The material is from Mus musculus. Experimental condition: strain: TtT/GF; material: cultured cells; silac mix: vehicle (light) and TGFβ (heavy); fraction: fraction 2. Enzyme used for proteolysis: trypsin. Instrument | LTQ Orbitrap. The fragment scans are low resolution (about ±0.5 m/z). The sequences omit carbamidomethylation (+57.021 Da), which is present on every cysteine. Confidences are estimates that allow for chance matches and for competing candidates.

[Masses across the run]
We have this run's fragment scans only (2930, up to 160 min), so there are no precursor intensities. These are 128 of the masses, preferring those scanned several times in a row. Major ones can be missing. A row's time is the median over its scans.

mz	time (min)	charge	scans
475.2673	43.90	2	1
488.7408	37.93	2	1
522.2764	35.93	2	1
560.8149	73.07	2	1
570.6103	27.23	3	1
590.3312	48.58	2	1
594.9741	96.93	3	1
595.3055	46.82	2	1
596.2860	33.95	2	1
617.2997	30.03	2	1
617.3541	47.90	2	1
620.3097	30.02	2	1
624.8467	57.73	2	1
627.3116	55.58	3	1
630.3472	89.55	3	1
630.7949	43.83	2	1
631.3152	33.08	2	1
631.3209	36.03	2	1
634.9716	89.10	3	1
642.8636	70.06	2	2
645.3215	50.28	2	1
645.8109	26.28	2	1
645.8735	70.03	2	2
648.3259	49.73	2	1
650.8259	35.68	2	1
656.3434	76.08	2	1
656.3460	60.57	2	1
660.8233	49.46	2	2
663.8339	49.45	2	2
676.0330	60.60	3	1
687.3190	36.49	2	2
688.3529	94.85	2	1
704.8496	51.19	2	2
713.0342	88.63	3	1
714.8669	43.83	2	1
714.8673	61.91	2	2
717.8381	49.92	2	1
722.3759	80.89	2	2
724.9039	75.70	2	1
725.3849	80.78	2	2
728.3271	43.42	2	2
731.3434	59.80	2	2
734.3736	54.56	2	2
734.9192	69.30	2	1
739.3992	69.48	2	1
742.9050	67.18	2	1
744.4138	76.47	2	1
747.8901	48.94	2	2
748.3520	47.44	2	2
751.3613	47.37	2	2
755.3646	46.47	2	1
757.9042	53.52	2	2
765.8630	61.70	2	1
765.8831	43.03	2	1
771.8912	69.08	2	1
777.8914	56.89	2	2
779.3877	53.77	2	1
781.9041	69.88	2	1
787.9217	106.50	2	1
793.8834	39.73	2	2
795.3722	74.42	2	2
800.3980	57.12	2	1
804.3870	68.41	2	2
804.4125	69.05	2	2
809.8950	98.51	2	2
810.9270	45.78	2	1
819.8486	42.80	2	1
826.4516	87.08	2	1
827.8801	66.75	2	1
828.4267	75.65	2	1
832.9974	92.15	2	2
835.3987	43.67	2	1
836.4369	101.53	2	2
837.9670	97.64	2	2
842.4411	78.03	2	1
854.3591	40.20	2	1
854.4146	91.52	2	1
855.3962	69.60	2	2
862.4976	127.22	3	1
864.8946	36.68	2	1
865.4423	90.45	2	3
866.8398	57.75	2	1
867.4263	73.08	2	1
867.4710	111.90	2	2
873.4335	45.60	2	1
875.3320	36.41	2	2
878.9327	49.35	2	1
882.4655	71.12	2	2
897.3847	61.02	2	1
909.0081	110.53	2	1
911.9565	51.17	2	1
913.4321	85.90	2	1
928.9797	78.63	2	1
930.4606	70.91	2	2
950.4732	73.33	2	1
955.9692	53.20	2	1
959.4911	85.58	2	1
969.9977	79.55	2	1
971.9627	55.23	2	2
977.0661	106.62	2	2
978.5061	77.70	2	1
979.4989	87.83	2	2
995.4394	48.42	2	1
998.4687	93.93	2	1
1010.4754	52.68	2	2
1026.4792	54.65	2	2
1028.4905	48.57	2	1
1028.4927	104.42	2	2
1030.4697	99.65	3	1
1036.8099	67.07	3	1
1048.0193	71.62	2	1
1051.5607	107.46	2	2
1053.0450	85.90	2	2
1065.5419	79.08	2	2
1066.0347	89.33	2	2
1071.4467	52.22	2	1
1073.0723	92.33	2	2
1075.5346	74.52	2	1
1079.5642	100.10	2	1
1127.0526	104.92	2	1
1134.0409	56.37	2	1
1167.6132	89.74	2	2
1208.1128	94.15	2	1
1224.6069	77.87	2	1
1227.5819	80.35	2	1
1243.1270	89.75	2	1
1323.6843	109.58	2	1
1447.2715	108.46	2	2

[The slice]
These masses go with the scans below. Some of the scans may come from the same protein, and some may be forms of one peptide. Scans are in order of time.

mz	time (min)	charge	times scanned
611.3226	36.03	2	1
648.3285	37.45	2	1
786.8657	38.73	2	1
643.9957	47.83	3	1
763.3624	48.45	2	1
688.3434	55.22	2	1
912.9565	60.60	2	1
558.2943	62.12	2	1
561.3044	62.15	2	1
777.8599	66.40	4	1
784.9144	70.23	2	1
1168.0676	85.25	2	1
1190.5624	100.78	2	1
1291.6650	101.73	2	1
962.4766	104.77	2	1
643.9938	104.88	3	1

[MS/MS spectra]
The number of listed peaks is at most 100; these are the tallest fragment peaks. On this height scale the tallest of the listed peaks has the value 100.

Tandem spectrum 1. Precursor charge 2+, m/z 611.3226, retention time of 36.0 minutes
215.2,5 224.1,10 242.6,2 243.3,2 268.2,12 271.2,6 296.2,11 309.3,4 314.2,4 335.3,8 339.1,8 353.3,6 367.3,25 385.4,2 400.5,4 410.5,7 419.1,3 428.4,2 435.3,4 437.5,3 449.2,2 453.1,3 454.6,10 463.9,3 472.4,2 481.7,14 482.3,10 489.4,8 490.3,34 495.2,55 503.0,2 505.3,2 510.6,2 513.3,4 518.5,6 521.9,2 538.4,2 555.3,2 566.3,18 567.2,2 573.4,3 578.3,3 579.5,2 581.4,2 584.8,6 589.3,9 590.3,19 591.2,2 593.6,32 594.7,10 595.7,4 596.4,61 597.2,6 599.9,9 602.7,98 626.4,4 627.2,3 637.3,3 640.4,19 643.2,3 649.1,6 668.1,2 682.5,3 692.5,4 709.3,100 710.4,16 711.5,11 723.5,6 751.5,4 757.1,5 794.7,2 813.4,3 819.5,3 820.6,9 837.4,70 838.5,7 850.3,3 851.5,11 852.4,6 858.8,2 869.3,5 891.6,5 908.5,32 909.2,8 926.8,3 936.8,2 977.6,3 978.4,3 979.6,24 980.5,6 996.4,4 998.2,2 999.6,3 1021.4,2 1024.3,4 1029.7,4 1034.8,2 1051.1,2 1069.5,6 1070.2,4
Assignment: ELAAQLNEEAK[Label:13C(6)]
Posterior probability: 99%
From: FACT complex subunit SPT16 (Supt16h, Q920B9)
Fragment annotation: [(215.2, "a2"), (224.1, "y2"), (243.3, "b2"), (296.2, "b3-18"), (314.2, "b3"), (335.3, "y3-18"), (353.3, "y3"), (367.3, "b4-18"), (385.4, "b4"), (454.6, "y8^2+"), (482.3, "y4"), (490.3, "y9^2+"), (495.2, "b5-18"), (513.3, "b5"), (578.3, "y5-18"), (596.4, "y5"), (602.7, "parent-18^2+"), (626.4, "b6"), (709.3, "y6"), (710.4, "y6 13C"), (723.5, "b7-17"), (819.5, "y7-18"), (820.6, "y7-17"), (837.4, "y7"), (838.5, "y7 13C"), (851.5, "b8-18"), (908.5, "y8"), (979.6, "y9"), (1069.5, "b10")]

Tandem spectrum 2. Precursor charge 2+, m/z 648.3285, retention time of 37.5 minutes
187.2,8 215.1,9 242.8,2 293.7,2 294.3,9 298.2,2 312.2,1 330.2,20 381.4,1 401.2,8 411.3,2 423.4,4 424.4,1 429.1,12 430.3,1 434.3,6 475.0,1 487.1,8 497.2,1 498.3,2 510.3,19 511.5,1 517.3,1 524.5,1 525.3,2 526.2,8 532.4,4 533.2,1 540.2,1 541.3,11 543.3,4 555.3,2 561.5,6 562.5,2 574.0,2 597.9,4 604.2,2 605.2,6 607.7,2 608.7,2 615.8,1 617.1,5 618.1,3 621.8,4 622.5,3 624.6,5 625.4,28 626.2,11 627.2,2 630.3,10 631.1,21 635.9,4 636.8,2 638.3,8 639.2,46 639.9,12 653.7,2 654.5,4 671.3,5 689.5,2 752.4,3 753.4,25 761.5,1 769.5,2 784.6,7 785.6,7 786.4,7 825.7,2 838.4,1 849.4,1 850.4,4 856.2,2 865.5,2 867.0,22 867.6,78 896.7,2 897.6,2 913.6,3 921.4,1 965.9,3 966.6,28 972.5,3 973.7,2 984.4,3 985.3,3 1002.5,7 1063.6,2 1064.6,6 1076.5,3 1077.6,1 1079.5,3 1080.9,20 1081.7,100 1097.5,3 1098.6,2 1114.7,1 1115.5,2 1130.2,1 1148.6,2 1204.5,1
Assignment: TLDVNQDSELR[Label:13C(6)]
Posterior probability: 99%
From: Protein S100-A13 (S100a13, P97352)
Fragment annotation: [(187.2, "a2"), (215.1, "b2"), (294.3, "y2"), (330.2, "b3"), (401.2, "a4"), (423.4, "y3"), (424.4, "y3 13C"), (434.3, "y7^2+"), (510.3, "y4"), (511.5, "y4 13C"), (525.3, "b5-18"), (541.3, "y9^2+"), (543.3, "b5"), (597.9, "y10^2+"), (625.4, "y5"), (626.2, "y5 13C"), (639.2, "parent-18^2+"), (654.5, "b6-17"), (671.3, "b6"), (753.4, "y6"), (786.4, "b7"), (850.4, "y7-17"), (867.6, "y7"), (966.6, "y8"), (1002.5, "b9"), (1063.6, "y9-18"), (1064.6, "y9-17"), (1081.7, "y9"), (1097.5, "b10-18"), (1115.5, "b10")]

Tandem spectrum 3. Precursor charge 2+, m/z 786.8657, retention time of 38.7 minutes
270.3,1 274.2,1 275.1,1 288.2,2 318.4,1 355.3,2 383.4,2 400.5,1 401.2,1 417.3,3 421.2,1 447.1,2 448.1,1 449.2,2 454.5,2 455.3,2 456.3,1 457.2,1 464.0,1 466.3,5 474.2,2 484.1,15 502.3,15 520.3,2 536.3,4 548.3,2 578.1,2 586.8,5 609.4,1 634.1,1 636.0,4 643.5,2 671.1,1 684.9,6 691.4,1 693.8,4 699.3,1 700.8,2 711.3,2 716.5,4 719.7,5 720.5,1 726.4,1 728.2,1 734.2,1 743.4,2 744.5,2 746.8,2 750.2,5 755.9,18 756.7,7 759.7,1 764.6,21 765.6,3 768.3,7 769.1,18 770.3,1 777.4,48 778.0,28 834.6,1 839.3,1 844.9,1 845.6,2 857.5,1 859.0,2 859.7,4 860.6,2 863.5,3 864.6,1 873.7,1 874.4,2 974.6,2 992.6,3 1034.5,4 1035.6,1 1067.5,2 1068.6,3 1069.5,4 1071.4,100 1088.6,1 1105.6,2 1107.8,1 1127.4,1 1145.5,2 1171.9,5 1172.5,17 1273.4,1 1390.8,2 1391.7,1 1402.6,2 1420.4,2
Assignment: ADTLTPEECQQFK[Label:13C(6)]
Posterior probability: 99%
From: Septin-7 (Septin7, O55131)
Fragment annotation: [(484.1, "b5-18"), (502.3, "b5"), (536.3, "y8^2+"), (586.8, "y9^2+"), (684.9, "y11-18^2+"), (693.8, "y11^2+"), (716.5, "y5"), (777.4, "parent-18^2+"), (845.6, "y6"), (974.6, "y7"), (1071.4, "y8"), (1172.5, "y9")]

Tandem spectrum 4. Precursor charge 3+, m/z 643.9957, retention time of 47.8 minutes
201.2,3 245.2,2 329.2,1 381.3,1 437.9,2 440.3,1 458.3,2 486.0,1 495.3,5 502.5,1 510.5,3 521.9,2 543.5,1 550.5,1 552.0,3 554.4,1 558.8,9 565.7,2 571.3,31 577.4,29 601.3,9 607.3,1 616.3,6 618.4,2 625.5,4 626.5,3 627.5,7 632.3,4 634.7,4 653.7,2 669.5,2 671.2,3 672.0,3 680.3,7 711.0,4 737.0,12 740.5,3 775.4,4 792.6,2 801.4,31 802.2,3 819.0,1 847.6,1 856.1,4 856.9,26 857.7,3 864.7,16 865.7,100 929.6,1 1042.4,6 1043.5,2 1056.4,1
Assignment: SIQEIQELDK[Label:13C(6)]DDESLR[Label:13C(6)]
Posterior probability: 99%
From: Rho GDP-dissociation inhibitor 1 (Arhgdia, Q99PT1)
Fragment annotation: [(201.2, "b2"), (437.9, "y7^2+"), (458.3, "b4"), (495.3, "y8^2+"), (510.5, "y4"), (552.0, "y9^2+"), (571.3, "b5"), (577.4, "y14^3+"), (616.3, "y10^2+"), (625.5, "y5"), (653.7, "b11^2+"), (680.3, "y11^2+"), (711.0, "b12^2+"), (737.0, "y12^2+"), (740.5, "y6"), (775.4, "b13^2+"), (792.6, "y13-18^2+"), (801.4, "y13^2+"), (856.9, "y14-18^2+ or y14-17^2+"), (865.7, "y14^2+")]

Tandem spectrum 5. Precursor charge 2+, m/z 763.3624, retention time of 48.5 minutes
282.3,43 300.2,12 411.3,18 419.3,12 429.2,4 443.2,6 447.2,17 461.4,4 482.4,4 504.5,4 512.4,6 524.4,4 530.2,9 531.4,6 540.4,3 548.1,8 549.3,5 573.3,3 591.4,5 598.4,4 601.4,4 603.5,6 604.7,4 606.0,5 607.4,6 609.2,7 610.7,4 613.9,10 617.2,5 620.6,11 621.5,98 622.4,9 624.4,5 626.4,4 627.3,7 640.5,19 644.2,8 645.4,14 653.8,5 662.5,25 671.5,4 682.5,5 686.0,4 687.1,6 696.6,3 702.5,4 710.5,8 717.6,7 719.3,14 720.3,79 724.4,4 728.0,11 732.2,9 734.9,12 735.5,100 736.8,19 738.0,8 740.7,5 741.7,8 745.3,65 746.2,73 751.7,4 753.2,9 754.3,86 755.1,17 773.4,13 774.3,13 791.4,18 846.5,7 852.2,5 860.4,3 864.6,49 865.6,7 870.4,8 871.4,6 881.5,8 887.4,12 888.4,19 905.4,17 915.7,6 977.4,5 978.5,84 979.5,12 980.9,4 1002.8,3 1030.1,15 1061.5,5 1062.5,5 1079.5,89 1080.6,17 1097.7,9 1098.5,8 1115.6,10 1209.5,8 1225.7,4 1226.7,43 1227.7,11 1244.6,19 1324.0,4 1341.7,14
Assignment: SPDFTNENPLETR[Label:13C(6)]
Posterior probability: 99%
From: Sodium/potassium-transporting ATPase subunit alpha-1 (Atp1a1, Q8VDN2)
Fragment annotation: [(282.3, "y2"), (300.2, "b3"), (411.3, "y3"), (419.3, "a4"), (429.2, "b4-18"), (447.2, "b4"), (524.4, "y4"), (530.2, "b5-18"), (540.4, "y9^2+"), (603.5, "y5-18"), (613.9, "y10^2+"), (621.5, "y5"), (622.4, "y5 13C"), (645.4, "b6-17"), (662.5, "b6 or y11-18^2+"), (671.5, "y11^2+"), (720.3, "y12^2+"), (735.5, "y6"), (754.3, "parent-18^2+"), (773.4, "b7-18"), (791.4, "b7"), (846.5, "y7-18"), (864.6, "y7"), (865.6, "y7 13C"), (887.4, "b8-18"), (888.4, "b8-17"), (905.4, "b8"), (978.5, "y8"), (979.5, "y8 13C"), (1061.5, "y9-18"), (1079.5, "y9"), (1080.6, "y9 13C"), (1115.6, "b10"), (1226.7, "y10"), (1227.7, "y10 13C"), (1244.6, "b11"), (1341.7, "y11")]

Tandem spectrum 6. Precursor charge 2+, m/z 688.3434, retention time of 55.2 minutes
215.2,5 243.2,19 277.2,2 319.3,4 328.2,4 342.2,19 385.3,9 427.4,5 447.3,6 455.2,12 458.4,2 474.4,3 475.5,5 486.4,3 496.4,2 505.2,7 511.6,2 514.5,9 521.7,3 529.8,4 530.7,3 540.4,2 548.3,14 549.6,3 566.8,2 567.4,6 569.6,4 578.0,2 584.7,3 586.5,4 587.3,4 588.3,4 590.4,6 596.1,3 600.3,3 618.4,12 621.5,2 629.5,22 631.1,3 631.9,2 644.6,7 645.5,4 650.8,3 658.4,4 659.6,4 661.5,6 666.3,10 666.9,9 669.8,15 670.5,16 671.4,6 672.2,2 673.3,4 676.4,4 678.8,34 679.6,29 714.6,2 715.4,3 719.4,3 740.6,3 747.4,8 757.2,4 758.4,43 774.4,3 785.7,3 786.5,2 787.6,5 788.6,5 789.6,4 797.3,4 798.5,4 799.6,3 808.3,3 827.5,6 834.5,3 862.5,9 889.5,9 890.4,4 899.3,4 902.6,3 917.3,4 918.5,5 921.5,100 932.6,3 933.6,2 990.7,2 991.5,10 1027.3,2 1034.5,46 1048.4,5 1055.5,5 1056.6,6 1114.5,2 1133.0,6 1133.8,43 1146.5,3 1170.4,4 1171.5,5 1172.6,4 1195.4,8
Assignment: IEVLYEDEGFR[Label:13C(6)]
Posterior probability: 99%
From: 26S proteasome non-ATPase regulatory subunit 1 (Psmd1, Q3TXS7)
Fragment annotation: [(215.2, "a2"), (243.2, "b2"), (328.2, "y2"), (342.2, "b3"), (385.3, "y3"), (427.4, "a4"), (455.2, "b4"), (514.5, "y4"), (618.4, "b5"), (629.5, "y5"), (747.4, "b6"), (758.4, "y6"), (862.5, "b7"), (921.5, "y7"), (991.5, "b8"), (1034.5, "y8"), (1048.4, "b9"), (1133.8, "y9")]

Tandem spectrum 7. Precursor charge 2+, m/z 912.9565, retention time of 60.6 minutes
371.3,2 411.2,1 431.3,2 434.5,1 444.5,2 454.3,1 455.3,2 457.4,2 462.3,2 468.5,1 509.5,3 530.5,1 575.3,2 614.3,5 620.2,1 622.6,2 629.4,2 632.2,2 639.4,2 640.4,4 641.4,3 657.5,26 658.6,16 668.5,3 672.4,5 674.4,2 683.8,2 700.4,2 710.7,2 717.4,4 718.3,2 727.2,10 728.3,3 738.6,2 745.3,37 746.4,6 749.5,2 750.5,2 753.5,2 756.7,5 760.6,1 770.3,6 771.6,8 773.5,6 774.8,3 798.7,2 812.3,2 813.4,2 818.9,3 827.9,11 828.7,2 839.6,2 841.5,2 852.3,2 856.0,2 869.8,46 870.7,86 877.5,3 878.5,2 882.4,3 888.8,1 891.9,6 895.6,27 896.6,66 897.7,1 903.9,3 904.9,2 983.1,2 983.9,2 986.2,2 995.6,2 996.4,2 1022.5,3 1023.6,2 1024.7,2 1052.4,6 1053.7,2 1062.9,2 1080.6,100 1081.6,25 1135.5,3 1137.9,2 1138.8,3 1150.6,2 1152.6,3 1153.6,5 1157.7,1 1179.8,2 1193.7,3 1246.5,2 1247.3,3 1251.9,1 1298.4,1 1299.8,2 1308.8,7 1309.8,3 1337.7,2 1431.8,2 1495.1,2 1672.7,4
Assignment: AVCGEDLPPLTYDQLK[Label:13C(6)]
Posterior probability: 99%
From: Lanosterol 14-alpha demethylase (Cyp51a1, Q8K0C4)
Fragment annotation: [(614.3, "b6-18"), (632.2, "b6"), (672.4, "y5"), (717.4, "a7"), (727.2, "b7-18"), (745.3, "b7"), (746.4, "b7 13C"), (773.5, "y6"), (827.9, "y14^2+"), (877.5, "y15^2+"), (903.9, "parent-18^2+"), (1052.4, "b10"), (1080.6, "y9"), (1081.6, "y9 13C"), (1153.6, "b11"), (1193.7, "y10"), (1308.8, "y11"), (1309.8, "y11 13C"), (1431.8, "b13")]

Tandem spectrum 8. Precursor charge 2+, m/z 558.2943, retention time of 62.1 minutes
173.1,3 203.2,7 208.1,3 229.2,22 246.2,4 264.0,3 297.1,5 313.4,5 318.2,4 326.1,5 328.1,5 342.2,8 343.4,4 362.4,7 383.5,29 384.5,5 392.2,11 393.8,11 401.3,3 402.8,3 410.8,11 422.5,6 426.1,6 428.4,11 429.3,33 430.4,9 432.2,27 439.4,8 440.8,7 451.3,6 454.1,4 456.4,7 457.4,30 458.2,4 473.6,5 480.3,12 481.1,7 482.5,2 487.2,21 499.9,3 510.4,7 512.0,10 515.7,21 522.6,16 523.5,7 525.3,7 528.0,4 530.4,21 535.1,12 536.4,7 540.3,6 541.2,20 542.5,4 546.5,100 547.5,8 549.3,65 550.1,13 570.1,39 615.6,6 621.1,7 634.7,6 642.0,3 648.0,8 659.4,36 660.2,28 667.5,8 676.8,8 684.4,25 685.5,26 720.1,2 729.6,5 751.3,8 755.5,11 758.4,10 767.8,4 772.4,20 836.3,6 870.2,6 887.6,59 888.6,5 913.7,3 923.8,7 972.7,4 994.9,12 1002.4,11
Assignment: LDDLINWAR
Posterior probability: 99%
From: NADH dehydrogenase [ubiquinone] iron-sulfur protein 7, mitochondrial (Ndufs7, Q9DC70)
Fragment annotation: [(229.2, "b2"), (246.2, "y2"), (326.1, "b3-18"), (432.2, "y3"), (439.4, "b4-18"), (457.4, "b4"), (458.2, "b4 13C"), (546.5, "y4"), (547.5, "y4 13C"), (549.3, "parent-18^2+"), (570.1, "b5"), (659.4, "y5"), (684.4, "b6"), (755.5, "y6-17"), (772.4, "y6"), (887.6, "y7"), (888.6, "y7 13C"), (1002.4, "y8")]

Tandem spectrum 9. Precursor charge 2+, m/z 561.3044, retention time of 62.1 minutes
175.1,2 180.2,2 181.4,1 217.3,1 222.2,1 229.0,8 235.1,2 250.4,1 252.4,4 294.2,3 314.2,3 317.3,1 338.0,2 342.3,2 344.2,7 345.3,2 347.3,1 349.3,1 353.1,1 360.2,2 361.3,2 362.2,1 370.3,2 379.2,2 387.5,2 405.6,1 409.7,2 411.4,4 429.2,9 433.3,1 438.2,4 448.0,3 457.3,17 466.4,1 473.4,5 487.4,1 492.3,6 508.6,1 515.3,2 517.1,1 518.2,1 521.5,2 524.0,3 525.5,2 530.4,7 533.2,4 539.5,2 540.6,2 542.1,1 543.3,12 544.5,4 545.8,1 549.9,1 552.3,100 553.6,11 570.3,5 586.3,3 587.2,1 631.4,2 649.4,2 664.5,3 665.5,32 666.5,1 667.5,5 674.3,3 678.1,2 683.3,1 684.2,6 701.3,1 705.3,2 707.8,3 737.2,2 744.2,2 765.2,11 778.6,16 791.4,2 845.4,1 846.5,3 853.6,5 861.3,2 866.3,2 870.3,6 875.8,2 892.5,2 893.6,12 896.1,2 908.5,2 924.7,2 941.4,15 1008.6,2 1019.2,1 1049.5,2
Compared with scan 8, this peptide measures about 6.02 Da heavier. Shared peaks include scan 8's b2, b4 and b5. Shifted by that mass: scan 8's y2 to 252.4, y3 to 438.2, y5 to 665.5, y6 to 778.6, y7 to 893.6.
Assignment: LDDLINWAR[Label:13C(6)]
Posterior probability: 99%
From: NADH dehydrogenase [ubiquinone] iron-sulfur protein 7, mitochondrial (Ndufs7, Q9DC70)
Fragment annotation: [(229.0, "b2"), (252.4, "y2"), (344.2, "b3"), (429.2, "a4"), (438.2, "y3"), (457.3, "b4"), (570.3, "b5"), (665.5, "y5"), (667.5, "b6-17"), (778.6, "y6"), (870.3, "b7"), (893.6, "y7"), (941.4, "b8"), (1008.6, "y8")]

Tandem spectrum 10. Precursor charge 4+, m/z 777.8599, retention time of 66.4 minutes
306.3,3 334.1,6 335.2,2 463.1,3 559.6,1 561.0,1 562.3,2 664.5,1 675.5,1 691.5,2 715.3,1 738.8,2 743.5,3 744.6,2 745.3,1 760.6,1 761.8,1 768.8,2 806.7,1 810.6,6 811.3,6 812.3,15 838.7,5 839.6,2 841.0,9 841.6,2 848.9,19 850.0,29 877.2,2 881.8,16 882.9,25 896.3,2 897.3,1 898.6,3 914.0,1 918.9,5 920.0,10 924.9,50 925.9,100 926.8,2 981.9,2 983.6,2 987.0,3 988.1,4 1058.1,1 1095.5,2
Assignment: FWEVISDEHGIDPTGSYHGDSDLQLER[Label:13C(6)]
Posterior probability: 90%
From: Tubulin beta-2A chain (Tubb2a, Q7TMM9) (or a close relative)
Fragment annotation: [(306.3, "a2"), (334.1, "b2"), (463.1, "b3"), (562.3, "b4"), (812.3, "y22^3+"), (841.0, "y15^2+"), (850.0, "y23^3+"), (882.9, "y24^3+"), (898.6, "y16^2+"), (920.0, "y25-18^3+"), (925.9, "y25^3+")]

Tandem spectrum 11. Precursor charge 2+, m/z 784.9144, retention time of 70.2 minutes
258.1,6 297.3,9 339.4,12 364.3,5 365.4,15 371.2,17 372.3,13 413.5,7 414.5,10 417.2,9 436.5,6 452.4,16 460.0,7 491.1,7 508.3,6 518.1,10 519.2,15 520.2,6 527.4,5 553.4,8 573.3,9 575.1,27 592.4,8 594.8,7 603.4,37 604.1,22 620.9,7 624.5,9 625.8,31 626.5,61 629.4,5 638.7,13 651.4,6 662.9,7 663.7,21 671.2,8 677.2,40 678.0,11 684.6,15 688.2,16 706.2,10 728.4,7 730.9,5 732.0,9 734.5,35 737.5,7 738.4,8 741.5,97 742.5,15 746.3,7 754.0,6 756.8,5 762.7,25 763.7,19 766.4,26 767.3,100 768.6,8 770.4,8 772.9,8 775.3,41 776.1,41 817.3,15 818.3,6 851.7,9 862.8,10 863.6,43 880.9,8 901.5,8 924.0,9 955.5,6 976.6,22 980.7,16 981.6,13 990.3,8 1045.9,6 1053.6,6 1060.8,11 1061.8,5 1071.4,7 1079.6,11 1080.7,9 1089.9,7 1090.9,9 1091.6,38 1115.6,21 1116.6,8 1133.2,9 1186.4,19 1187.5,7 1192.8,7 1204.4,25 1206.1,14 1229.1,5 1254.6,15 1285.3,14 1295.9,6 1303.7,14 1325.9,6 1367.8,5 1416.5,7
Assignment: ENAYDLEANLAVLK[Label:13C(6)]
Posterior probability: 99%
From: Eukaryotic translation initiation factor 3 subunit K (Eif3k, Q9DBZ5)
Fragment annotation: [(365.4, "y3"), (436.5, "y4"), (575.1, "b5-18"), (663.7, "y6 or y12^2+"), (706.2, "b6"), (734.5, "y7"), (817.3, "b7-18"), (863.6, "y8"), (976.6, "y9"), (1091.6, "y10"), (1115.6, "b10-18"), (1186.4, "b11-18"), (1204.4, "b11"), (1254.6, "y11"), (1303.7, "b12"), (1325.9, "y12")]

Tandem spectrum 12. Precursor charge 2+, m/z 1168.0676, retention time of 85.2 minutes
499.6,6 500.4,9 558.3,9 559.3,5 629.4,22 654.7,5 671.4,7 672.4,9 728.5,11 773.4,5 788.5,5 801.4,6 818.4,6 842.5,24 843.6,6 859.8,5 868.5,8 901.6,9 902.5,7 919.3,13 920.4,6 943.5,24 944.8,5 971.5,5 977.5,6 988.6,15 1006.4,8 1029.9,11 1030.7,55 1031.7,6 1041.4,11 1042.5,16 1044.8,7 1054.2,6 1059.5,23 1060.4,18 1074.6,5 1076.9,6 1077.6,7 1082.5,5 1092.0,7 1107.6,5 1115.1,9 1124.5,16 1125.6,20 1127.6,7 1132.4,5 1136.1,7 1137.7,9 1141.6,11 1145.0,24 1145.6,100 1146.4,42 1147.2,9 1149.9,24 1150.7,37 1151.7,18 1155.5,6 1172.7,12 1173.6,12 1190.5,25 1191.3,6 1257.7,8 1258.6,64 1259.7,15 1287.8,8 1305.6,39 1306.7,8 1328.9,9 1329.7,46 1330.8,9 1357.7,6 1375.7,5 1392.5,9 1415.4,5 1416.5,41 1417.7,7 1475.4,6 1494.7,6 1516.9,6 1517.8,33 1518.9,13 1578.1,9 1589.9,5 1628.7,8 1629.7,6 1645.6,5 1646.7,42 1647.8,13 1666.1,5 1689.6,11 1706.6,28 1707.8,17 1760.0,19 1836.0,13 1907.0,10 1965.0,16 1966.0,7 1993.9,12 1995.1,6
Assignment: NNLSFIETSALDSTNVEEAFK[Label:13C(6)]
Posterior probability: 99%
From: Ras-related protein Rab-11B (Rab11b, P46638)
Fragment annotation: [(500.4, "y4"), (558.3, "b5-18"), (629.4, "y5"), (671.4, "b6-18"), (672.4, "b6-17"), (728.5, "y6"), (801.4, "b7-17"), (818.4, "b7"), (842.5, "y7"), (843.6, "y7 13C"), (901.6, "b8-18"), (919.3, "b8"), (920.4, "b8 13C"), (943.5, "y8"), (988.6, "b9-18"), (1006.4, "b9"), (1030.7, "y9"), (1031.7, "y9 13C"), (1054.2, "y19^2+"), (1059.5, "b10-18"), (1060.4, "b10-18 13C"), (1077.6, "b10"), (1127.6, "y10-18"), (1145.6, "y10"), (1146.4, "y10 13C"), (1172.7, "b11-18"), (1173.6, "b11-17"), (1190.5, "b11"), (1258.6, "y11"), (1259.7, "y11 13C"), (1287.8, "b12-18"), (1305.6, "b12"), (1306.7, "b12 13C"), (1329.7, "y12"), (1330.8, "y12 13C"), (1375.7, "b13-17"), (1392.5, "b13"), (1416.5, "y13"), (1417.7, "y13 13C"), (1517.8, "y14"), (1518.9, "y14 13C"), (1589.9, "b15-18"), (1646.7, "y15"), (1647.8, "y15 13C"), (1760.0, "y16"), (1836.0, "b17"), (1907.0, "y17"), (1965.0, "b18"), (1966.0, "b18 13C"), (1993.9, "y18")]

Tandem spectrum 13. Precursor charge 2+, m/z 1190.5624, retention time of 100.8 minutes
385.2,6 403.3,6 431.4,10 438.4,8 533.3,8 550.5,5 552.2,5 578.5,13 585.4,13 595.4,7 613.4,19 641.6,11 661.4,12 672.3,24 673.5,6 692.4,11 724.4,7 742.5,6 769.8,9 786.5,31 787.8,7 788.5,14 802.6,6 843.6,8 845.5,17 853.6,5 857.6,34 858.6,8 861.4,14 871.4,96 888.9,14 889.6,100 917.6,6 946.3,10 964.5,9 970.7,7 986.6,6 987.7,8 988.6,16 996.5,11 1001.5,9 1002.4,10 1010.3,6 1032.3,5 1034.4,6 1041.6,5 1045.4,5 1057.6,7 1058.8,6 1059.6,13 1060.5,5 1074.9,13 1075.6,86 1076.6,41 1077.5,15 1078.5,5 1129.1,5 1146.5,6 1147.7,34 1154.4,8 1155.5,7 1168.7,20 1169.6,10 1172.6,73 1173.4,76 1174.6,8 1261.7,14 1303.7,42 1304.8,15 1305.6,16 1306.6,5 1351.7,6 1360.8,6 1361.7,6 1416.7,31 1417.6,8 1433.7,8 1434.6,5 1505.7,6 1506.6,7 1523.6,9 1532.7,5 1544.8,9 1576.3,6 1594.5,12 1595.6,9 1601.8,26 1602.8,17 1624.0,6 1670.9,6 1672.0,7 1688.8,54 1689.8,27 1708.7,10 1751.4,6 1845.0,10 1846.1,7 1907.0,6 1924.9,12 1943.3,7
Assignment: LCDFGVSGQLIDSMANSFVGTR[Label:13C(6)]
Posterior probability: 99%
From: Dual specificity mitogen-activated protein kinase kinase 2 (Map2k2, Q63932) (or a close relative)
Fragment annotation: [(438.4, "y4"), (585.4, "y5"), (672.3, "y6"), (673.5, "y6 13C"), (692.4, "b6"), (786.5, "y7"), (857.6, "y8"), (858.6, "y8 13C"), (946.3, "b9-18"), (964.5, "b9"), (988.6, "y9"), (996.5, "y19^2+"), (1057.6, "y10-18"), (1059.6, "b10-18"), (1075.6, "y10"), (1076.6, "y10 13C"), (1077.5, "b10"), (1078.5, "b10 13C"), (1172.6, "b11-18"), (1303.7, "y12"), (1304.8, "y12 13C"), (1305.6, "b12"), (1306.6, "b12 13C"), (1416.7, "y13"), (1417.6, "y13 13C"), (1505.7, "b14-18"), (1506.6, "b14-17"), (1523.6, "b14"), (1544.8, "y14"), (1601.8, "y15"), (1602.8, "y15 13C"), (1670.9, "y16-18"), (1688.8, "y16"), (1689.8, "y16 13C"), (1708.7, "b16"), (1845.0, "y18"), (1846.1, "y18 13C"), (1924.9, "b18-18")]

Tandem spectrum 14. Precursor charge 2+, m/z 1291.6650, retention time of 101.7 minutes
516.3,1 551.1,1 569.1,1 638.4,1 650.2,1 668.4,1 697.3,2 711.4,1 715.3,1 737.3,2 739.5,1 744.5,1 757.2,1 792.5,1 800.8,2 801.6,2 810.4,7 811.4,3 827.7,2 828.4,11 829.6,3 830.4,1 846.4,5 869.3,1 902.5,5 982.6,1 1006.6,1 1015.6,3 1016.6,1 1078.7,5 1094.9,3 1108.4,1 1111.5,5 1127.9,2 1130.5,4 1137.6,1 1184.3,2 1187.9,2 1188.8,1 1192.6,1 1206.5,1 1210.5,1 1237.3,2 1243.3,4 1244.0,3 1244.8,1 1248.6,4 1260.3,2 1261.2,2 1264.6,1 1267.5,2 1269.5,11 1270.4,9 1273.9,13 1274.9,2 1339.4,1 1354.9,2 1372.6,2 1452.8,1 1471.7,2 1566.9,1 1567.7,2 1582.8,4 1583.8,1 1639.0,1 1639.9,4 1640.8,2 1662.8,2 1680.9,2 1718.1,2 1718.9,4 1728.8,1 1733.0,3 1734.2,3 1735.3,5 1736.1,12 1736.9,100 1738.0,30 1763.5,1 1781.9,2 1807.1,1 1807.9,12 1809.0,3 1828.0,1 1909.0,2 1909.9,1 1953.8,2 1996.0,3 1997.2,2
Assignment: LTLVCSTAPGPLELDLTGDLESFK[Label:13C(6)]
Posterior probability: 99%
From: Rho GDP-dissociation inhibitor 1 (Arhgdia, Q99PT1)
Fragment annotation: [(801.6, "y7"), (828.4, "b8-18"), (829.6, "b8-18 13C"), (846.4, "b8"), (902.5, "y8"), (1015.6, "y9"), (1016.6, "y9 13C"), (1078.7, "y20^2+"), (1130.5, "y10"), (1372.6, "y12"), (1567.7, "b15"), (1582.8, "y14"), (1583.8, "y14 13C"), (1639.9, "y15"), (1640.8, "y15 13C"), (1718.9, "y16-18"), (1736.9, "y16"), (1738.0, "y16 13C"), (1807.9, "y17"), (1809.0, "y17 13C"), (1996.0, "y19"), (1997.2, "y19 13C")]

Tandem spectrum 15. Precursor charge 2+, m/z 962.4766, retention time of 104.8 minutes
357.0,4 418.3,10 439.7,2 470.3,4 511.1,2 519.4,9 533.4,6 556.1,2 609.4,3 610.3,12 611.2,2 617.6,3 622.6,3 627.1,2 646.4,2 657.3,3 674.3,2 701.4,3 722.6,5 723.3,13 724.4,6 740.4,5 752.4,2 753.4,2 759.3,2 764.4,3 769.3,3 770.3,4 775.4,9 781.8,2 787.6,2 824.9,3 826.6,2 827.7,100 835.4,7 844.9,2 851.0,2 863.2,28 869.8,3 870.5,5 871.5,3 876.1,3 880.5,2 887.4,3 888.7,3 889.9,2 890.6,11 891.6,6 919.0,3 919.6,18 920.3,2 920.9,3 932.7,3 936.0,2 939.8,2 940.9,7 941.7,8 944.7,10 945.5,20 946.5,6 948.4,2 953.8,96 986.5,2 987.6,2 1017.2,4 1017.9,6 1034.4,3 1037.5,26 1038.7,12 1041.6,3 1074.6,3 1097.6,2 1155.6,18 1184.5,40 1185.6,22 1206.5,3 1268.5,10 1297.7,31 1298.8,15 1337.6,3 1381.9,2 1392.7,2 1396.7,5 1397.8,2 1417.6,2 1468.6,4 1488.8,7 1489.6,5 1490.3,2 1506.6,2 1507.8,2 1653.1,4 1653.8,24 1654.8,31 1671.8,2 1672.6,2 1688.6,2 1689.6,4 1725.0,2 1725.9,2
Assignment: QAAPCVLFFDELDSIAK
Posterior probability: 99%
From: Transitional endoplasmic reticulum ATPase (Vcp, Q01853)
Fragment annotation: [(418.3, "y4"), (511.1, "b5-17"), (519.4, "y9^2+"), (533.4, "y5"), (610.3, "b6-17"), (611.2, "b6-17 13C"), (646.4, "y6"), (723.3, "b7-17"), (724.4, "b7-17 13C"), (740.4, "b7"), (775.4, "y7"), (827.7, "y14^2+"), (863.2, "y15^2+"), (887.4, "b8"), (890.6, "y8"), (891.6, "y8 13C"), (953.8, "parent-18^2+"), (1034.4, "b9"), (1037.5, "y9"), (1038.7, "y9 13C"), (1184.5, "y10"), (1185.6, "y10 13C"), (1297.7, "y11"), (1298.8, "y11 13C"), (1396.7, "y12"), (1397.8, "y12 13C"), (1488.8, "b13-18"), (1506.6, "b13"), (1507.8, "b13 13C"), (1653.8, "y14"), (1725.0, "y15"), (1725.9, "y15 13C")]

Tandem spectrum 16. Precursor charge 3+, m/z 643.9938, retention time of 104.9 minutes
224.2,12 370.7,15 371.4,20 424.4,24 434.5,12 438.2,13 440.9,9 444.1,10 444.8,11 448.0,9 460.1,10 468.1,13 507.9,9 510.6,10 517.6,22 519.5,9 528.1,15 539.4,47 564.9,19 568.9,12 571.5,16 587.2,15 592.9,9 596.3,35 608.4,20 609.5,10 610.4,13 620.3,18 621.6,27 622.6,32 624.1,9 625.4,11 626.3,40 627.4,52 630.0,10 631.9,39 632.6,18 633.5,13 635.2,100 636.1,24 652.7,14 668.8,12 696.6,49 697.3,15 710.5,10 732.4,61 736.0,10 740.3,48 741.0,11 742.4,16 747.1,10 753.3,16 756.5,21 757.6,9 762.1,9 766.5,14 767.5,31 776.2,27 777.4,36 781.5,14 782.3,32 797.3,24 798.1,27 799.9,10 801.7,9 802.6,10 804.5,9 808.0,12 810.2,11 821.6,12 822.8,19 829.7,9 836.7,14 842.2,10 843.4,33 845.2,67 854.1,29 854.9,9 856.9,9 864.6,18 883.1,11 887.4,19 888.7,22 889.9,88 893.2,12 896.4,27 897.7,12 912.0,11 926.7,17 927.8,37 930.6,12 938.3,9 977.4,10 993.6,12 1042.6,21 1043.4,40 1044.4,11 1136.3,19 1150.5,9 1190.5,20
Compared with scan 15, this peptide measures about 6.02 Da heavier. Shared peaks include scan 15's b7 and b8. Shifted by that mass: that scan's y4 to 424.4, y5 to 539.4, y7 to 781.5, y8 to 896.4, y9 to 1043.4.
Assignment: QAAPCVLFFDELDSIAK[Label:13C(6)]
Posterior probability: 99%
From: Transitional endoplasmic reticulum ATPase (Vcp, Q01853)
Fragment annotation: [(224.2, "y2"), (424.4, "y4"), (444.1, "b8^2+"), (528.1, "b5"), (539.4, "y5"), (596.3, "y10^2+"), (627.4, "b6"), (696.6, "b12^2+"), (740.3, "b7"), (781.5, "y7"), (782.3, "y13^2+"), (797.3, "b14^2+"), (854.1, "b15^2+"), (887.4, "b8"), (889.9, "b16^2+"), (896.4, "y8"), (1043.4, "y9"), (1044.4, "y9 13C"), (1190.5, "y10")]

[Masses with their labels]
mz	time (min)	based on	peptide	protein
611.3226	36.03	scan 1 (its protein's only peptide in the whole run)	ELAAQLNEEAK[Label:13C(6)]	Supt16h (rests on one peptide)
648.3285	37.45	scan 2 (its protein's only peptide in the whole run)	TLDVNQDSELR[Label:13C(6)]	S100a13 (rests on one peptide)
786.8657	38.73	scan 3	ADTLTPEECQQFK[Label:13C(6)]	Septin7
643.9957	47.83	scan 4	SIQEIQELDK[Label:13C(6)]DDESLR[Label:13C(6)]	Arhgdia
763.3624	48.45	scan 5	SPDFTNENPLETR[Label:13C(6)]	Atp1a1
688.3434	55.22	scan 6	IEVLYEDEGFR[Label:13C(6)]	Psmd1
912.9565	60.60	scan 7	AVCGEDLPPLTYDQLK[Label:13C(6)]	Cyp51a1
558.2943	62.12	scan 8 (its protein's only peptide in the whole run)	LDDLINWAR	Ndufs7 (rests on one peptide)
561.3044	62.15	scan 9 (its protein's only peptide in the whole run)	LDDLINWAR[Label:13C(6)]	Ndufs7 (rests on one peptide)
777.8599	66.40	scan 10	FWEVISDEHGIDPTGSYHGDSDLQLER[Label:13C(6)]	Tubb2a (or a close relative)
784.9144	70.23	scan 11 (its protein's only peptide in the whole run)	ENAYDLEANLAVLK[Label:13C(6)]	Eif3k (rests on one peptide)
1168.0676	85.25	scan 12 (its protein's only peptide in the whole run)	NNLSFIETSALDSTNVEEAFK[Label:13C(6)]	Rab11b (rests on one peptide)
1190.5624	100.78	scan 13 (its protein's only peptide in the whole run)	LCDFGVSGQLIDSMANSFVGTR[Label:13C(6)]	Map2k2 (or a close relative) (rests on one peptide)
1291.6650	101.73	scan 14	LTLVCSTAPGPLELDLTGDLESFK[Label:13C(6)]	Arhgdia
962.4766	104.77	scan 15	QAAPCVLFFDELDSIAK	Vcp
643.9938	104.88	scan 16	QAAPCVLFFDELDSIAK[Label:13C(6)]	Vcp

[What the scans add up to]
- Scans 4 and 14: 2 peptides of Rho GDP-dissociation inhibitor 1 (Arhgdia, Q99PT1). These scans cover residues 34-49 and 75-98 of its 204 residues.